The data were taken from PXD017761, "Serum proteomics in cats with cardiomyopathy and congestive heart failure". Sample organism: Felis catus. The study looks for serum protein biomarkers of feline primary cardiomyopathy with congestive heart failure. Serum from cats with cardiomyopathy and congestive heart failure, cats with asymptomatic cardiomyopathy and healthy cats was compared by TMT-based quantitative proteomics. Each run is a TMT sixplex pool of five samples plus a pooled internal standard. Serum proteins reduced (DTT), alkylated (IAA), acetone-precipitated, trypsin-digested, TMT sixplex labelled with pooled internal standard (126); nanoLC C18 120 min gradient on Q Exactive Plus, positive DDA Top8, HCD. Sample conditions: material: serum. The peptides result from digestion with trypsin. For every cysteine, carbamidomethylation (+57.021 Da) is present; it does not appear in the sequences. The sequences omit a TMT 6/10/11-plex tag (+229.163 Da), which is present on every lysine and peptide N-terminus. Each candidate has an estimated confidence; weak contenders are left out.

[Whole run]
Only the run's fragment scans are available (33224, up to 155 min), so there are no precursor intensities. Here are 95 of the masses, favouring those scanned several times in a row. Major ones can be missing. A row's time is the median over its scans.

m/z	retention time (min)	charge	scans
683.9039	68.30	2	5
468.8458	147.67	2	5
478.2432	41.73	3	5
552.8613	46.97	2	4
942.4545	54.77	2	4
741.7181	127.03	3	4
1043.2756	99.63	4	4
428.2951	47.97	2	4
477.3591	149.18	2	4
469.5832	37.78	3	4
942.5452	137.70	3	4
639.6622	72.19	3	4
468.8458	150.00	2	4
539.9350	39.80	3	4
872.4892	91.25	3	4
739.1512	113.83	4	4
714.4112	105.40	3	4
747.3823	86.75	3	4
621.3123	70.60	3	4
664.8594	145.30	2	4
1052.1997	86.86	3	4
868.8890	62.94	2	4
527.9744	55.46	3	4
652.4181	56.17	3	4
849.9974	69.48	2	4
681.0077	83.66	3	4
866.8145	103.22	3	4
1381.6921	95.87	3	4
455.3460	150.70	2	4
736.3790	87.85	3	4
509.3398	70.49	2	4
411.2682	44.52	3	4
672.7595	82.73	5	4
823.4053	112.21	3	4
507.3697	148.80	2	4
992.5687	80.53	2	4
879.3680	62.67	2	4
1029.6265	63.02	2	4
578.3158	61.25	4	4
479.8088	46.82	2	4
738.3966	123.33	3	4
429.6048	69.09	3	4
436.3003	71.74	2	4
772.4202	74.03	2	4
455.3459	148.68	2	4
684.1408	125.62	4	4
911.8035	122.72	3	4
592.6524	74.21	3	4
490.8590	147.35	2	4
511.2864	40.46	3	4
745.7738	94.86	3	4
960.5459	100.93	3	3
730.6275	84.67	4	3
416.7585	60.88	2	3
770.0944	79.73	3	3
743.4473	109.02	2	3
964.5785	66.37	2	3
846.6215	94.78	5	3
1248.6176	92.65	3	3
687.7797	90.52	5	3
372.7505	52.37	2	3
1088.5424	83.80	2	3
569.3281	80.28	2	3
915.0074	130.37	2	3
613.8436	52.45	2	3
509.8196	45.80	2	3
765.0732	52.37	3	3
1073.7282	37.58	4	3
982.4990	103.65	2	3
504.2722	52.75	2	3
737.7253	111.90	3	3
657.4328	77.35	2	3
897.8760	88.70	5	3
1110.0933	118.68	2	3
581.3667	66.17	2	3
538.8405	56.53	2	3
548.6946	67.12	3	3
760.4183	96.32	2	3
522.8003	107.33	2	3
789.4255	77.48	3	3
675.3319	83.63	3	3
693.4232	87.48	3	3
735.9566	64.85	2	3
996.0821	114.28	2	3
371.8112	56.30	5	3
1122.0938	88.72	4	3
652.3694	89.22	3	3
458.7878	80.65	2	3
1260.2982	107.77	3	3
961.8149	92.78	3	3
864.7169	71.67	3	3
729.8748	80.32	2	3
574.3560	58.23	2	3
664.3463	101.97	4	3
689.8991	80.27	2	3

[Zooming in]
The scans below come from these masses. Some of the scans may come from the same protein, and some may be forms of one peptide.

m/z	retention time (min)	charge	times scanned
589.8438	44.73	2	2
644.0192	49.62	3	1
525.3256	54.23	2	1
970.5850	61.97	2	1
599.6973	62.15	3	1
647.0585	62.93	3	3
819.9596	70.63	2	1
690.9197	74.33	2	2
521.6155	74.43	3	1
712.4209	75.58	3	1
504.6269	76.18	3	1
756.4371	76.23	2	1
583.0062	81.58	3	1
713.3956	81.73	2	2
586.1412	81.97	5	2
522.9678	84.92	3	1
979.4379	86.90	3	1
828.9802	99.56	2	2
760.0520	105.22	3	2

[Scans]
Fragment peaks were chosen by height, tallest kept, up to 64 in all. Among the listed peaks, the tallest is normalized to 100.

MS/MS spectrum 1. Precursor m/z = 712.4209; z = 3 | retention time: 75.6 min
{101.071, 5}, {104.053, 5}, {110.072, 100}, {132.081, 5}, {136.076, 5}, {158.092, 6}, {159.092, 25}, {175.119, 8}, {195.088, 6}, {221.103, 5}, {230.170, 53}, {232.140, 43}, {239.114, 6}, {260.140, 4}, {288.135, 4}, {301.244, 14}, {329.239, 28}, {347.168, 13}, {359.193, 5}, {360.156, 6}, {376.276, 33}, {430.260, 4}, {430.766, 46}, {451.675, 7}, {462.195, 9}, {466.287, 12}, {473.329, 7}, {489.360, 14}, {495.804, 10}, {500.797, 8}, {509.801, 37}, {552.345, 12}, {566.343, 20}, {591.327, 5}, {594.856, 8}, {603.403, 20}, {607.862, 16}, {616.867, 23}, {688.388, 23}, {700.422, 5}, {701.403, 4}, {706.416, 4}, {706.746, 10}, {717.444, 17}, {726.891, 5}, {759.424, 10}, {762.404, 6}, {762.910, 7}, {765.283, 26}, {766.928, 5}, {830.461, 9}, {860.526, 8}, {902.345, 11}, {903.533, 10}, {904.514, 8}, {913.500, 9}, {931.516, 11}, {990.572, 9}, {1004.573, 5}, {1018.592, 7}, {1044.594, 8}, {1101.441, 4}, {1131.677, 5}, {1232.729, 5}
Proposed peptides:
  KSADASLTWNNLK (prob. 75%)
Fragment ions: 159.092 [immonium W], 230.170 [cleaved tag], 376.276 [y1], 430.766 [b4++], 466.287 [b5++], 489.360 [y2], 500.797 [b6-H2O++], 509.801 [b6++], 566.343 [b7++], 603.403 [y3], 607.862 [b8-H2O++], 616.867 [b8++], 700.422 [y4-NH3], 706.416 [prec-H2O+++], 706.746 [prec-NH3+++], 717.444 [y4], 766.928 [b10++], 860.526 [b4], 903.533 [y5], 1004.573 [y6], 1018.592 [b6], 1131.677 [b7], 1232.729 [b8]

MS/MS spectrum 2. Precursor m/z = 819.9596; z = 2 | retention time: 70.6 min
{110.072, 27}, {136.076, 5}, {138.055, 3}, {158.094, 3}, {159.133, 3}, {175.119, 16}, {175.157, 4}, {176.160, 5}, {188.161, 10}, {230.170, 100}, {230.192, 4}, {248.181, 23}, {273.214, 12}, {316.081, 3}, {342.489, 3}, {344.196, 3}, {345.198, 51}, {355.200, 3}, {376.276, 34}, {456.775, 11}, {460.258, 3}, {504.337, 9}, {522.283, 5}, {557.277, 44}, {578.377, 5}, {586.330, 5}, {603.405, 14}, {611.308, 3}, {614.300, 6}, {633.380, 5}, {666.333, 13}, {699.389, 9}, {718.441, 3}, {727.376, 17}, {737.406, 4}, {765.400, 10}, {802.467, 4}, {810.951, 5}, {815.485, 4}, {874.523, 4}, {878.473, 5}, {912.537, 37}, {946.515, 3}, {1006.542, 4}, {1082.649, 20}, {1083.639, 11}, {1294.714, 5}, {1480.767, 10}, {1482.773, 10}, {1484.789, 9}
Proposed peptides:
  DPN(deam)GLPPDVQK (prob. 99%)
Protein: Retinol binding protein 4 (RBP4, M5AXY1)
Fragment ions: 230.170 [cleaved tag], 345.198 [b1], 376.276 [y1], 456.775 [y6++], 504.337 [y2], 557.277 [b3], 603.405 [y3], 614.300 [b4], 699.389 [a5], 718.441 [y4], 727.376 [b5], 810.951 [prec-H2O++], 815.485 [y5], 912.537 [y6], 1082.649 [y8], 1294.714 [y10]

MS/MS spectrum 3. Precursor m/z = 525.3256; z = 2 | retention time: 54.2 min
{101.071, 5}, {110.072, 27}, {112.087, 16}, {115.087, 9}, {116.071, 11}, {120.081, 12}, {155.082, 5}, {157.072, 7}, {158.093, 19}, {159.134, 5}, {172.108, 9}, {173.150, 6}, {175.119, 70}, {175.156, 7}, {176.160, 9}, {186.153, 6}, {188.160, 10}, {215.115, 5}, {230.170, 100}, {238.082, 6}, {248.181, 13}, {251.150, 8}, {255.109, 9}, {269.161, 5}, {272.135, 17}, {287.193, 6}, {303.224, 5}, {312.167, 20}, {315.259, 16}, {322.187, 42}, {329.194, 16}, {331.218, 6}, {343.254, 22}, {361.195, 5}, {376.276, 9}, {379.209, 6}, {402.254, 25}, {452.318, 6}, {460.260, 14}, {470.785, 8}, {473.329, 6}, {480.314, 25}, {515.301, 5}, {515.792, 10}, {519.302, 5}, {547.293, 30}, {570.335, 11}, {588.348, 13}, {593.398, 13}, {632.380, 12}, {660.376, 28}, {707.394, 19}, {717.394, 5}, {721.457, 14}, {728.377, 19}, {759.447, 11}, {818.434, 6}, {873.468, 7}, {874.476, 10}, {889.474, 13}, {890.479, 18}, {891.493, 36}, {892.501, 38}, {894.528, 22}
Proposed peptides:
  LHLQPGR (prob. 95%)
Protein: Inter-alpha-trypsin inhibitor heavy chain 2 (ITIH2, A0ABI7Y5K4)
Fragment ions: 101.071 [immonium Q], 110.072 [immonium H], 112.087 [immonium R-NH3], 158.093 [y1-NH3], 175.119 [y1], 215.115 [y2-NH3], 230.170 [cleaved tag], 312.167 [y3-NH3], 315.259 [a1], 329.194 [y3], 343.254 [b1], 379.209 [HLQ internal], 452.318 [a2], 480.314 [b2], 570.335 [y5], 593.398 [b3], 707.394 [y6], 721.457 [b4]

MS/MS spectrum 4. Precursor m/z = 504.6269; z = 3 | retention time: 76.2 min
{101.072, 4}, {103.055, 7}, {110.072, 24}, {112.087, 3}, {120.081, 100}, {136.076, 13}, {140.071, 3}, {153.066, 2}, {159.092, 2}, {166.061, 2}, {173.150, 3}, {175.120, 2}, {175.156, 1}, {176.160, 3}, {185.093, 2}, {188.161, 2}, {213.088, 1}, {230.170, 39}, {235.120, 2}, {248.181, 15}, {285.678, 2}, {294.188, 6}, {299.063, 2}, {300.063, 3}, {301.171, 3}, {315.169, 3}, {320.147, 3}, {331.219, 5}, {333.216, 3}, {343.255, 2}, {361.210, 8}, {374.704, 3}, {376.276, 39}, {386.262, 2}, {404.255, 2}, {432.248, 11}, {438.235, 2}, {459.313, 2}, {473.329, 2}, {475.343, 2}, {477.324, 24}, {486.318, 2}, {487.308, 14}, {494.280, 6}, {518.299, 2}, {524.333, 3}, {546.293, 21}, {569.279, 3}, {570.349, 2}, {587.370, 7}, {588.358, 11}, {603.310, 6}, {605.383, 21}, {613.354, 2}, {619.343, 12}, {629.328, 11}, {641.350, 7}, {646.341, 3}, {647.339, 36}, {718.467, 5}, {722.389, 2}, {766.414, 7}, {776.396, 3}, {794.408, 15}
Proposed peptides:
  MANTFIQTK (prob. 99%)
Protein: Inter-alpha-trypsin inhibitor heavy chain 2 (ITIH2, A0ABI7Y5K4)
Fragment ions: 101.072 [immonium Q], 120.081 [immonium F], 230.170 [cleaved tag], 294.188 [y3-H2O++], 333.216 [a1], 361.210 [b1], 376.276 [y1], 404.255 [a2], 432.248 [b2], 459.313 [y2-H2O], 477.324 [y2], 518.299 [a3], 546.293 [b3], 587.370 [y3-H2O], 588.358 [y3-NH3], 605.383 [y3], 619.343 [a4], 629.328 [b4-H2O], 647.339 [b4], 718.467 [y4], 766.414 [a5], 776.396 [b5-H2O], 794.408 [b5]

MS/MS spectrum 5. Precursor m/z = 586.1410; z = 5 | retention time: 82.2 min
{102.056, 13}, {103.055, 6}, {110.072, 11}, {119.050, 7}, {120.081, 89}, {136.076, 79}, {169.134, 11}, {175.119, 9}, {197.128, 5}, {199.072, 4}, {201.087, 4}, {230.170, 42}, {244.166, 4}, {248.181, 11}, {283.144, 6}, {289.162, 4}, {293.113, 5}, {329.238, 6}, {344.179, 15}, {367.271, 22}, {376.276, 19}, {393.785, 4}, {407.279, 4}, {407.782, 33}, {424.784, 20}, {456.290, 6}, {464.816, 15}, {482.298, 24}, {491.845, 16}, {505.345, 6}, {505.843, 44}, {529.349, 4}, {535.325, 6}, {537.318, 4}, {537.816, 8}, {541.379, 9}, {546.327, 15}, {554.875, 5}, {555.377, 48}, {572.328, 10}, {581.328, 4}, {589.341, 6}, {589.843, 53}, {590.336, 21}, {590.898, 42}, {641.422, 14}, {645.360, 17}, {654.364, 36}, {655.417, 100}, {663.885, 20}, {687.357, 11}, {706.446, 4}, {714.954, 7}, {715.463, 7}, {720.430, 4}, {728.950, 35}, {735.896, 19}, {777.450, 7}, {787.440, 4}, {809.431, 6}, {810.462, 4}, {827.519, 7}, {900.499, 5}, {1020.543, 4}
Proposed peptides: unidentified

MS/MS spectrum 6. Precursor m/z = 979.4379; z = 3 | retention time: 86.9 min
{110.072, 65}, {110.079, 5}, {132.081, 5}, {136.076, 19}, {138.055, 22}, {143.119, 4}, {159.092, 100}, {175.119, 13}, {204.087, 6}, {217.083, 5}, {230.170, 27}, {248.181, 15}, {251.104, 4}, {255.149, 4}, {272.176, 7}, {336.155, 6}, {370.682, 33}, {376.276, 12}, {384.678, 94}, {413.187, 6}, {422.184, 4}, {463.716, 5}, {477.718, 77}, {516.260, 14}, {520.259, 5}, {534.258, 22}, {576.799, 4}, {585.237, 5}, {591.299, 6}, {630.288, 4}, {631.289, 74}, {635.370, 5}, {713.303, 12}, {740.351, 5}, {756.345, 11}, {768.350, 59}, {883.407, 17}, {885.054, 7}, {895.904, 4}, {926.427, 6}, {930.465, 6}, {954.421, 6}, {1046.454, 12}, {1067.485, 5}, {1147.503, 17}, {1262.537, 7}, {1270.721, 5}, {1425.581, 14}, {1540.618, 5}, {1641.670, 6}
Proposed peptides:
  GNDDHWIIDTDYDTYAVQYSCR (prob. 99%)
Protein: Retinol binding protein 4 (RBP4, M5AXY1)
Fragment ions: 110.072 [immonium H], 136.076 [immonium Y], 159.092 [immonium W], 175.119 [y1], 217.083 [DT internal], 230.170 [cleaved tag], 251.104 [YS internal], 336.155 [TYA internal], 384.678 [b5++], 422.184 [y3], 477.718 [b6++], 516.260 [b3], 534.258 [b7++], 585.237 [y4], 631.289 [b4], 713.303 [y5], 740.351 [a5], 756.345 [b11++], 768.350 [b5], 883.407 [y7], 926.427 [a6], 954.421 [b6], 1046.454 [y8], 1147.503 [y9], 1262.537 [y10], 1540.618 [y12], 1641.670 [y13]

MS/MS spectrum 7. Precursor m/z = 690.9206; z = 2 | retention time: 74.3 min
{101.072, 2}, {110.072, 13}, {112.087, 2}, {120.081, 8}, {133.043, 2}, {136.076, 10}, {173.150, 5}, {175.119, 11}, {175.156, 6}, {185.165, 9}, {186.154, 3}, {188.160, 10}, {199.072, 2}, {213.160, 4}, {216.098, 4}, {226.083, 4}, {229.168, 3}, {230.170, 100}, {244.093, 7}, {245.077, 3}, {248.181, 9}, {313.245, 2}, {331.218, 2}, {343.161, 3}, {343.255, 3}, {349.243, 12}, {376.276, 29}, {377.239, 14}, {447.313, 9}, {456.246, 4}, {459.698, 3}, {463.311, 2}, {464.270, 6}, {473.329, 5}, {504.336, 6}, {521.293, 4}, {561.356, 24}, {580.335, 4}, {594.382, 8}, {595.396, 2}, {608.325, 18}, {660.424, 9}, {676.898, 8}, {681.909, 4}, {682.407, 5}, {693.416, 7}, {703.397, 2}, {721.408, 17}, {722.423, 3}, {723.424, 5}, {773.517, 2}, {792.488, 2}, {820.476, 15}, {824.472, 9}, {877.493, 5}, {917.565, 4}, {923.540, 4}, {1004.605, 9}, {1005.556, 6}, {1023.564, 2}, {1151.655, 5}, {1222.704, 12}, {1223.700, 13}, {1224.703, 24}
Proposed peptides:
  FSGSLVGQK (prob. 99%)
Protein: Ig-like domain-containing protein (A0ABI7ZX60)
Fragment ions: 101.072 [immonium Q], 120.081 [immonium F], 230.170 [cleaved tag], 349.243 [a1], 376.276 [y1], 377.239 [b1], 464.270 [b2], 504.336 [y2], 521.293 [b3], 561.356 [y3], 608.325 [b4], 660.424 [y4], 681.909 [prec-H2O++], 682.407 [prec-NH3++], 693.416 [a5], 703.397 [b5-H2O], 721.408 [b5], 773.517 [y5], 792.488 [a6], 820.476 [b6], 877.493 [b7], 917.565 [y7], 1004.605 [y8], 1005.556 [b8]

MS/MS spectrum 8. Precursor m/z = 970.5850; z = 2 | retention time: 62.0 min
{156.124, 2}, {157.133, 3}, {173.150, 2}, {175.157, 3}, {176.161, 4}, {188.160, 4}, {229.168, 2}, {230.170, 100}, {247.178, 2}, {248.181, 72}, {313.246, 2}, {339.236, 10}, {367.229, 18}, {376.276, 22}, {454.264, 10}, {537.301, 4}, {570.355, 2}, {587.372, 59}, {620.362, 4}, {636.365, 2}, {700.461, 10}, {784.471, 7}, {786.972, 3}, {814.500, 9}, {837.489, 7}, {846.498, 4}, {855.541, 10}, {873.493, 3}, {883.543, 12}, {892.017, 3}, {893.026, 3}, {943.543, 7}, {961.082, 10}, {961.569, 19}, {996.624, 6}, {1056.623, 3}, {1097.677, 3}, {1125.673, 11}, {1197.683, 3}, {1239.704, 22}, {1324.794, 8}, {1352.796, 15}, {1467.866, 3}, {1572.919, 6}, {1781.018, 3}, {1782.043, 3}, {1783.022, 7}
Proposed peptides:
  TVLRDEIIAWHK at M+1 (prob. 60%)
Protein: Transformation/transcription domain associated protein (TRRAP, A0ABI7WBC1), if the peptide is right
Fragment ions: 230.170 [cleaved tag], 376.276 [y1], 814.500 [b5], 883.543 [y5], 943.543 [b6], 961.082 [prec-H2O++], 961.569 [prec-NH3++], 996.624 [y6], 1056.623 [b7], 1125.673 [y7]

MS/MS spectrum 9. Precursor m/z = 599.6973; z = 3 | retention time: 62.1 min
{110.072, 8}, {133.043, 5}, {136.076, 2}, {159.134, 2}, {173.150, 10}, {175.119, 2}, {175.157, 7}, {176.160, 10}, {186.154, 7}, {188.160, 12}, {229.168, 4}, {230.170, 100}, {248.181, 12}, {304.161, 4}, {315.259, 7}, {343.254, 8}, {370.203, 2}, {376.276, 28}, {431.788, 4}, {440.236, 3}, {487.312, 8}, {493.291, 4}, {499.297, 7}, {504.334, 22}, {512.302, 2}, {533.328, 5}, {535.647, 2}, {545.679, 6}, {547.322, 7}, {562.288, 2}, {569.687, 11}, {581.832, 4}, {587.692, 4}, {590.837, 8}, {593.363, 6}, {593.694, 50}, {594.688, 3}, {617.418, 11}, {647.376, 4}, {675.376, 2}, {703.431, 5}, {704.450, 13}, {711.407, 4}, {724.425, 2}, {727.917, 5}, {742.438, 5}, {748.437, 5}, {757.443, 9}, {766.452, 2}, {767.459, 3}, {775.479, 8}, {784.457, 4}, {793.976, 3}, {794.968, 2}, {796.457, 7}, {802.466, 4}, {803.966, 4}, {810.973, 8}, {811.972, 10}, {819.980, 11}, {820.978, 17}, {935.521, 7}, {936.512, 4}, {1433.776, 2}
Proposed peptides: not identified

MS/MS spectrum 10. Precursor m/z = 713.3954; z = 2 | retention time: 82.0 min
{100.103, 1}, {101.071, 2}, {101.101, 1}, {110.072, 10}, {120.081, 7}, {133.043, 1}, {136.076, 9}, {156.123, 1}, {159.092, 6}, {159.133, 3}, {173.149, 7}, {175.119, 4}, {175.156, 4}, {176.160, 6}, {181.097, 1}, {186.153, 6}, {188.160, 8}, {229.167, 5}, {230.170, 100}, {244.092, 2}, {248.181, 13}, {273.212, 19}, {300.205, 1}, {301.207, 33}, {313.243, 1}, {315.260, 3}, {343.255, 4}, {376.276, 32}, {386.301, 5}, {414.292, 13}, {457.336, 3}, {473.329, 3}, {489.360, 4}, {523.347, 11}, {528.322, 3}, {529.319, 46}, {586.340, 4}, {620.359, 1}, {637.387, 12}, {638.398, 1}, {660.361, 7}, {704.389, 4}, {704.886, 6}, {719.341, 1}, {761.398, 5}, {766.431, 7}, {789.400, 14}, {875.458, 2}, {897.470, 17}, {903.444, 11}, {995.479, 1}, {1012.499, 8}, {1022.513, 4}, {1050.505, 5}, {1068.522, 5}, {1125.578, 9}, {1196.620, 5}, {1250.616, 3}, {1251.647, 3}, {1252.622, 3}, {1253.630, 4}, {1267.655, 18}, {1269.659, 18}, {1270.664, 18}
Proposed peptides:
  ALDMENFK (prob. 99%)
Protein: Inter-alpha-trypsin inhibitor heavy chain 2 (ITIH2, A0ABI7Y5K4)
Fragment ions: 120.081 [immonium F], 230.170 [cleaved tag], 244.092 [EN internal], 273.212 [a1], 301.207 [b1], 376.276 [y1], 386.301 [a2], 414.292 [b2], 523.347 [y2], 529.319 [b3], 620.359 [y3-NH3], 637.387 [y3], 660.361 [b4], 704.389 [prec-H2O++], 704.886 [prec-NH3++], 766.431 [y4], 789.400 [b5], 897.470 [y5], 903.444 [b6], 995.479 [y6-NH3], 1012.499 [y6], 1022.513 [a7], 1050.505 [b7], 1125.578 [y7]

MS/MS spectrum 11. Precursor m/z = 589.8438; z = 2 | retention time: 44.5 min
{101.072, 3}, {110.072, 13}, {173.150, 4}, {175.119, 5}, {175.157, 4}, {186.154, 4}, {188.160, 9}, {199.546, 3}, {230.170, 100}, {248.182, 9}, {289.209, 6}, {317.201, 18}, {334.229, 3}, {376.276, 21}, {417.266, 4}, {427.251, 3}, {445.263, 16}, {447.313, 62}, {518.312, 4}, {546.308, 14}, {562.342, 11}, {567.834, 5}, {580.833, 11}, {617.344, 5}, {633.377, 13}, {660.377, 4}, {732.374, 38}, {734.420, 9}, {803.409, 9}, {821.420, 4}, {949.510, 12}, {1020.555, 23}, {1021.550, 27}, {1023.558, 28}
Proposed peptides:
  SQTADAK (prob. 99%)
Protein: Inter-alpha-trypsin inhibitor heavy chain 2 (ITIH2, A0ABI7Y5K4)
Fragment ions: 101.072 [immonium Q], 230.170 [cleaved tag], 289.209 [a1], 317.201 [b1], 376.276 [y1], 417.266 [a2], 427.251 [b2-H2O], 445.263 [b2], 447.313 [y2], 518.312 [a3], 546.308 [b3], 562.342 [y3], 580.833 [prec-H2O++], 617.344 [b4], 633.377 [y4], 732.374 [b5], 734.420 [y5], 803.409 [b6]

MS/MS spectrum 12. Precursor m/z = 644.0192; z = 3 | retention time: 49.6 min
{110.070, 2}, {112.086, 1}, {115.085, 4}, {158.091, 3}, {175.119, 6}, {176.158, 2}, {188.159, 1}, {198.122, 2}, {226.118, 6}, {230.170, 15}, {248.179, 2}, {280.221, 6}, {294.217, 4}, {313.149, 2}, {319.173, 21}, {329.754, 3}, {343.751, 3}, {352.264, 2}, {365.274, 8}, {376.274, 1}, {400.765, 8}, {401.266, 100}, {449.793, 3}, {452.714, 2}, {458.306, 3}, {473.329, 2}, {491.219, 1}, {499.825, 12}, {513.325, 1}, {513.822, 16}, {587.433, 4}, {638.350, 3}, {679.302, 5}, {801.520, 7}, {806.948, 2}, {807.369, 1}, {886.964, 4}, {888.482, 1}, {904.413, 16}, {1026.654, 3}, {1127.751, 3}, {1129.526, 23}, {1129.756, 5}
Proposed peptides:
  KVDPQPQSTGDGSR (prob. 99%)
Protein: Trans-golgi network protein 2 (EPS15L1, A0ABI7W0I8)
Fragment ions: 112.086 [immonium R-NH3], 158.091 [y1-NH3], 175.119 [y1], 226.118 [PQ internal], 230.170 [cleaved tag], 294.217 [b1++], 313.149 [PQS internal], 319.173 [y3], 343.751 [b2++], 401.266 [b3++], 449.793 [b4++], 452.714 [y9++], 491.219 [y5], 513.822 [b5++], 587.433 [b1], 638.350 [prec-NH3+++], 679.302 [y7], 801.520 [b3], 807.369 [y8], 904.413 [y9], 1129.526 [y11]

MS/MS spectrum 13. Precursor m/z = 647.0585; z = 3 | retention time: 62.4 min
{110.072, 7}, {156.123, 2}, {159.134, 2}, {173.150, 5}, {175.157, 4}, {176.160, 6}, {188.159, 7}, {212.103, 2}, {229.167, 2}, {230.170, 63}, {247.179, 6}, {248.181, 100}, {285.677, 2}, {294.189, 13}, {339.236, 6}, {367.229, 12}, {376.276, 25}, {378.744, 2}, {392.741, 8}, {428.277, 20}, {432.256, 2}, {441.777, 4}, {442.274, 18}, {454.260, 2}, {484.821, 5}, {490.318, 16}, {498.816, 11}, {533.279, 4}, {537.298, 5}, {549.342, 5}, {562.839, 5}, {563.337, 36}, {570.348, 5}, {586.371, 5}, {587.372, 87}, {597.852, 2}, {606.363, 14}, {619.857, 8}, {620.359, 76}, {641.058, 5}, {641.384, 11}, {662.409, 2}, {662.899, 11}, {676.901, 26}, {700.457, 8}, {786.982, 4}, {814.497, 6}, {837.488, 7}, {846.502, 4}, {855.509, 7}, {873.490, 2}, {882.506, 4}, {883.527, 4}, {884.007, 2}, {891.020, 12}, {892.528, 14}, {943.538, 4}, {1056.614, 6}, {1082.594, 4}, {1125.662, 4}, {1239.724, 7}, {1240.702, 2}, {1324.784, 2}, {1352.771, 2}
Proposed peptides:
  TVLRDEIIAWHK (prob. 85%)
Protein: Transformation/transcription domain associated protein (TRRAP, A0ABI7WBC1)
Fragment ions: 110.072 [immonium H], 230.170 [cleaved tag], 376.276 [y1], 442.274 [y5++], 498.816 [y6++], 563.337 [y7++], 641.058 [prec-H2O+++], 641.384 [prec-NH3+++], 814.497 [b5], 883.527 [y5], 943.538 [b6], 1056.614 [b7], 1125.662 [y7], 1240.702 [y8]

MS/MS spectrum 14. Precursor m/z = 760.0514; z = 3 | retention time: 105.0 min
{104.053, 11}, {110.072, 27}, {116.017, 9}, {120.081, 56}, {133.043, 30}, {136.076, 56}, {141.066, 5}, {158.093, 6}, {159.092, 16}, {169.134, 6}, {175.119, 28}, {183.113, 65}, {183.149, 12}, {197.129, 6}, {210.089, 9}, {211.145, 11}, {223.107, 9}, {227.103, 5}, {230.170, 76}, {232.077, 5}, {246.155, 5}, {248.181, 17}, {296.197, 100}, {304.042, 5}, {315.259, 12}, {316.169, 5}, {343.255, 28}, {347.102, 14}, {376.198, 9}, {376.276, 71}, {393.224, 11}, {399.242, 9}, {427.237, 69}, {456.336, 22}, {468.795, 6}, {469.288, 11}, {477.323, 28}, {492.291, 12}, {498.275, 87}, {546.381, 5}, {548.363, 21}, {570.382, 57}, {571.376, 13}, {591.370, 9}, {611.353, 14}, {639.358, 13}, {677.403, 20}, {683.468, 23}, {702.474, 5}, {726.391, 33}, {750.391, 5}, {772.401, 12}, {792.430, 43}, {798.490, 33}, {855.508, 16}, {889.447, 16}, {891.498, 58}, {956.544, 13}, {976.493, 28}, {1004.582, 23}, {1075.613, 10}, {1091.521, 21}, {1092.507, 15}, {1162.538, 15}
Proposed peptides:
  LLNLDGTCADSYSFVFAR (prob. 99%)
Protein: Retinol binding protein 4 (RBP4, M5AXY1)
Fragment ions: 120.081 [immonium F], 133.043 [immonium C(cam)], 136.076 [immonium Y], 158.093 [y1-NH3], 175.119 [y1], 230.170 [cleaved tag], 246.155 [y2], 315.259 [a1], 343.255 [b1], 347.102 [CAD internal], 376.198 [y3-NH3], 393.224 [y3], 456.336 [b2], 492.291 [y4], 570.382 [b3], 639.358 [y5], 683.468 [b4], 726.391 [y6], 798.490 [b5], 855.508 [b6], 889.447 [y7], 956.544 [b7], 976.493 [y8], 1091.521 [y9], 1162.538 [y10]

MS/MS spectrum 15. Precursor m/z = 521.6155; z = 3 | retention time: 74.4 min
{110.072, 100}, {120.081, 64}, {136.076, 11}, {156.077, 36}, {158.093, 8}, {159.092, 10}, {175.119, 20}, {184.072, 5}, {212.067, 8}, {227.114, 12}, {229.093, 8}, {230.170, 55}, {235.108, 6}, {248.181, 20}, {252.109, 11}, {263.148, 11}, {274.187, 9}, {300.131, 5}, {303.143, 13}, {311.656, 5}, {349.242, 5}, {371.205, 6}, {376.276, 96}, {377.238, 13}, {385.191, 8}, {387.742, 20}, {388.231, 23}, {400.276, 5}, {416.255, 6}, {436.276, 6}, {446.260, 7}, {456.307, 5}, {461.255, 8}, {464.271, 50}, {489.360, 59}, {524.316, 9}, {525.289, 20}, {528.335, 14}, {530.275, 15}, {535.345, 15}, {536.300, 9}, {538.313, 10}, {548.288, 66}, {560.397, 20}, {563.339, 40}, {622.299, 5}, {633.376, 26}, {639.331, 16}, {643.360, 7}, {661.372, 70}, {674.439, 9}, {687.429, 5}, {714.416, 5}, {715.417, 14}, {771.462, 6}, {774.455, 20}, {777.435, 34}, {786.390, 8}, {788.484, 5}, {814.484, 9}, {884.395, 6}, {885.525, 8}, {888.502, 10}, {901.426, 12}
Proposed peptides:
  FSVVDFNHNVR (prob. 99%)
Protein: Inter-alpha-trypsin inhibitor heavy chain 2 (ITIH2, A0ABI7Y5K4)
Fragment ions: 110.072 [immonium H], 120.081 [immonium F], 158.093 [y1-NH3], 175.119 [y1], 230.170 [cleaved tag], 263.148 [y4++], 274.187 [y2], 311.656 [y5-NH3++], 349.242 [a1], 371.205 [y3-NH3], 377.238 [b1], 385.191 [y6-NH3++], 388.231 [y3], 436.276 [a2], 446.260 [b2-H2O], 464.271 [b2], 525.289 [y4], 535.345 [a3], 563.339 [b3], 622.299 [y5-NH3], 639.331 [y5], 777.435 [b5], 884.395 [y7-NH3], 901.426 [y7]
Likely also present: SSGSLLNNAIK, charge 3, m/z 521.32; its peaks: 376.276 [y1], 461.255 [b3], 489.360 [y2], 548.288 [b4], 560.397 [y3], 661.372 [b5], 674.439 [y4], 774.455 [b6], 788.484 [y5], 888.502 [b7]

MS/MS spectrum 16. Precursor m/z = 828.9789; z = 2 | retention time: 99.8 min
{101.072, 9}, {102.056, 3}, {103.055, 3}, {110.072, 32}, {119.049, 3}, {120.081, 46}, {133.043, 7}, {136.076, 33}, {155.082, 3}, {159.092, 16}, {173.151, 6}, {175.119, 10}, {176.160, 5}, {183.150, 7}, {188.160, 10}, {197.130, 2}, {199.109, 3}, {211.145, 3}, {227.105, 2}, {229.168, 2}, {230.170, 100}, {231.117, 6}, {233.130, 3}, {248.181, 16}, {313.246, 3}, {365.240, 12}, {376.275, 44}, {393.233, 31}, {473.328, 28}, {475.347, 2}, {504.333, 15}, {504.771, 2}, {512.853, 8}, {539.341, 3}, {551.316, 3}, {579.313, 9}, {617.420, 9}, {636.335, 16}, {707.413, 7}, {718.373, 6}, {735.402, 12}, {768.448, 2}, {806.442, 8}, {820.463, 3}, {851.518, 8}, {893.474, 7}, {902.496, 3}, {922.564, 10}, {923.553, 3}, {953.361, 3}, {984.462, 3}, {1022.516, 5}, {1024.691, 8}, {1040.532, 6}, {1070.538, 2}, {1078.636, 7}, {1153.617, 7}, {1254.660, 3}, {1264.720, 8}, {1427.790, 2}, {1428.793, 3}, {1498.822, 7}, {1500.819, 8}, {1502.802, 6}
Proposed peptides:
  YWGVASFLQK (prob. 99%)
Protein: Retinol binding protein 4 (RBP4, M5AXY1)
Fragment ions: 101.072 [immonium Q], 120.081 [immonium F], 136.076 [immonium Y], 159.092 [immonium W], 230.170 [cleaved tag], 365.240 [a1], 376.275 [y1], 393.233 [b1], 504.333 [y2], 551.316 [a2], 579.313 [b2], 617.420 [y3], 636.335 [b3], 735.402 [b4], 806.442 [b5], 820.463 [prec-NH3++], 851.518 [y5], 893.474 [b6], 922.564 [y6], 1022.516 [b7-H2O], 1040.532 [b7], 1078.636 [y8], 1153.617 [b8], 1264.720 [y9]

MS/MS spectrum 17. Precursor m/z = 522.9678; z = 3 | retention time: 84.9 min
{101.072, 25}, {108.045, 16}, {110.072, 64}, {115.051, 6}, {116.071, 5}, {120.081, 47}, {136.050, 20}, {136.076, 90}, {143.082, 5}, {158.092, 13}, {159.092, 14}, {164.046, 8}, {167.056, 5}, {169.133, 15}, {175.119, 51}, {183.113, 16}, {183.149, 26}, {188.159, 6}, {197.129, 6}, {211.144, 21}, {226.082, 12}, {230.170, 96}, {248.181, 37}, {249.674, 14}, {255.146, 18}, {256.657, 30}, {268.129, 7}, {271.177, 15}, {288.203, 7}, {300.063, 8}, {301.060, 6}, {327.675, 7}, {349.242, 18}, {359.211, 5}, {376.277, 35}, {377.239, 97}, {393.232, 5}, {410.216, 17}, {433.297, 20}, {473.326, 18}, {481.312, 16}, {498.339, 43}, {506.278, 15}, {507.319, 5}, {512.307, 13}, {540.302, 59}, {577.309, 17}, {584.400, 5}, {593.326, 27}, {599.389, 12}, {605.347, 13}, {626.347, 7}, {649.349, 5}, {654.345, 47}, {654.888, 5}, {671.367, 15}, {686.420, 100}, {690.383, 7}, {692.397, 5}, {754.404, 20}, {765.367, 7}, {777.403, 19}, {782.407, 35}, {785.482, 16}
Proposed peptides:
  FYNQVSTPLLR (prob. 99%)
Protein: Inter-alpha-trypsin inhibitor heavy chain 2 (ITIH2, A0ABI7Y5K4)
Fragment ions: 101.072 [immonium Q], 120.081 [immonium F], 136.076 [immonium Y], 158.092 [y1-NH3], 175.119 [y1], 183.149 [PL-CO internal], 211.144 [PL internal], 230.170 [cleaved tag], 249.674 [y4++], 271.177 [y2-NH3], 288.203 [y2], 349.242 [a1], 377.239 [b1], 481.312 [y4-NH3], 498.339 [y4], 512.307 [a2], 540.302 [b2], 599.389 [y5], 626.347 [a3], 654.345 [b3], 686.420 [y6], 754.404 [a4], 782.407 [b4], 785.482 [y7]

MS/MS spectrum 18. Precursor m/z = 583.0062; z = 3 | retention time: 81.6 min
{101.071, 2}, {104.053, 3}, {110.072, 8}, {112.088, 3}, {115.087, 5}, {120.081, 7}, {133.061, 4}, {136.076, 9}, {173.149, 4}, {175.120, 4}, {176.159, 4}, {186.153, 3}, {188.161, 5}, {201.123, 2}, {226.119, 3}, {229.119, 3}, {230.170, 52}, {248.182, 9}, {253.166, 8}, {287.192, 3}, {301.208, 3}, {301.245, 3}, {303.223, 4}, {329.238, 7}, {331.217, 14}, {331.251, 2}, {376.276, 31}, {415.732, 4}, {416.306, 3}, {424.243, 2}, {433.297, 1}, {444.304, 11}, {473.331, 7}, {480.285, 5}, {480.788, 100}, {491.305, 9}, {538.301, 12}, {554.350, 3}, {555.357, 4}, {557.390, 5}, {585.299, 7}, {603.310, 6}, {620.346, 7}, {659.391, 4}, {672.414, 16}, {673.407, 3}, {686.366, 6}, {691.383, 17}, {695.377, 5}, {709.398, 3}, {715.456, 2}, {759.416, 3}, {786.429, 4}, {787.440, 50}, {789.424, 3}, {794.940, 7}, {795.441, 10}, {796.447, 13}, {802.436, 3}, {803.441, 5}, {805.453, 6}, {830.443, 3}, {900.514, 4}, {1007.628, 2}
Proposed peptides:
  TILDDLRAEDK (prob. 99%)
Protein: Inter-alpha-trypsin inhibitor heavy chain 2 (ITIH2, A0ABI7Y5K4)
Fragment ions: 112.088 [immonium R-NH3], 201.123 [LD-CO internal], 229.119 [LD internal], 230.170 [cleaved tag], 303.223 [a1], 331.217 [b1], 376.276 [y1], 415.732 [y5-NH3++], 416.306 [a2], 424.243 [y5++], 444.304 [b2], 480.788 [y6++], 491.305 [y2], 538.301 [y7++], 557.390 [b3], 620.346 [y3], 672.414 [b4], 686.366 [b10++], 691.383 [y4], 787.440 [b5], 900.514 [b6]

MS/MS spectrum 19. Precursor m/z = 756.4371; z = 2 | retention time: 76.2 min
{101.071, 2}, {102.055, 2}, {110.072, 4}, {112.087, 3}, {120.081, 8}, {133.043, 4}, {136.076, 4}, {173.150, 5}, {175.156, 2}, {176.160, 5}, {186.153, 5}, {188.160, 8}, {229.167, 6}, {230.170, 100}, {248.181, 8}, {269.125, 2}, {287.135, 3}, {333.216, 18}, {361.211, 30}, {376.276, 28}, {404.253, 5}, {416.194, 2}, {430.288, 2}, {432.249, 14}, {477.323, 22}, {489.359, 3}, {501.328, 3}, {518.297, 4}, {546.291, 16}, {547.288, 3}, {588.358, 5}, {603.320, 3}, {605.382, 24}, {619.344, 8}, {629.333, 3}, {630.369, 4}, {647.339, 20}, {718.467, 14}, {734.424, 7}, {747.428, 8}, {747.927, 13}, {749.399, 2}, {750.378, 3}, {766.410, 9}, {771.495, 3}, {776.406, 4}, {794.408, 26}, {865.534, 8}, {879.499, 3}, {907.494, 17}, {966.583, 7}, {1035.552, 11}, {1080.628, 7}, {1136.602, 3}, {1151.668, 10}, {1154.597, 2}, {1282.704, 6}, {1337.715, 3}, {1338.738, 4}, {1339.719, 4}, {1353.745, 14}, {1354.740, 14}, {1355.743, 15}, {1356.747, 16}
Same neutral mass as scan 4, in a different charge state and at about the same time. The peaks in common include scan 4's b2, b3, b4, b5, y1, y2, y3 and y4.
Proposed peptides:
  MANTFIQTK (prob. 99%)
Protein: Inter-alpha-trypsin inhibitor heavy chain 2 (ITIH2, A0ABI7Y5K4)
Fragment ions: 101.071 [immonium Q], 120.081 [immonium F], 230.170 [cleaved tag], 269.125 [ANT-H2O internal], 287.135 [ANT internal], 333.216 [a1], 361.211 [b1], 376.276 [y1], 404.253 [a2], 432.249 [b2], 477.323 [y2], 518.297 [a3], 546.291 [b3], 588.358 [y3-NH3], 605.382 [y3], 619.344 [a4], 629.333 [b4-H2O], 647.339 [b4], 718.467 [y4], 747.428 [prec-H2O++], 747.927 [prec-NH3++], 766.410 [a5], 794.408 [b5], 865.534 [y5], 879.499 [a6], 907.494 [b6], 966.583 [y6], 1035.552 [b7], 1080.628 [y7], 1136.602 [b8], 1151.668 [y8]

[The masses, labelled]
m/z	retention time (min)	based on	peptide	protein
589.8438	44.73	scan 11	SQTADAK	ITIH2
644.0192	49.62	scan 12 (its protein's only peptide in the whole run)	KVDPQPQSTGDGSR	EPS15L1 (rests on one peptide)
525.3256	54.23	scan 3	LHLQPGR	ITIH2
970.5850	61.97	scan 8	TVLRDEIIAWHK at M+1 (uncertain)	TRRAP, if the peptide is right
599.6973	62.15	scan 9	no label	-
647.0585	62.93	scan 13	TVLRDEIIAWHK	TRRAP
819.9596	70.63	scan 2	DPN(deam)GLPPDVQK	RBP4
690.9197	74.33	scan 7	FSGSLVGQK	Ig-like domain-containing protein (A0ABI7ZX60)
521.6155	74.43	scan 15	FSVVDFNHNVR	ITIH2
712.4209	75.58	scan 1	KSADASLTWNNLK (uncertain)	-
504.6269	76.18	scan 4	MANTFIQTK	ITIH2
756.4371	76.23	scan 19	MANTFIQTK	ITIH2
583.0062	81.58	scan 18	TILDDLRAEDK	ITIH2
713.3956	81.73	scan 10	ALDMENFK	ITIH2
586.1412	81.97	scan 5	no label	-
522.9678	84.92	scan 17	FYNQVSTPLLR	ITIH2
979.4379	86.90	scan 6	GNDDHWIIDTDYDTYAVQYSCR	RBP4
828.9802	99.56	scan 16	YWGVASFLQK	RBP4
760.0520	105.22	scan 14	LLNLDGTCADSYSFVFAR	RBP4

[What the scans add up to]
- Scans 2, 6, 14 and 16: 4 peptides of Retinol binding protein 4 (RBP4, M5AXY1). These scans cover residues 108-168 of its 201 residues.
- Scans 3, 4, 10, 11, 15, 17, 18 and 19: 7 peptides of Inter-alpha-trypsin inhibitor heavy chain 2 (ITIH2, A0ABI7Y5K4). These scans cover residues 85-93, 159-166, 198-204, 335-356, 368-374 and 489-499 of its 946 residues.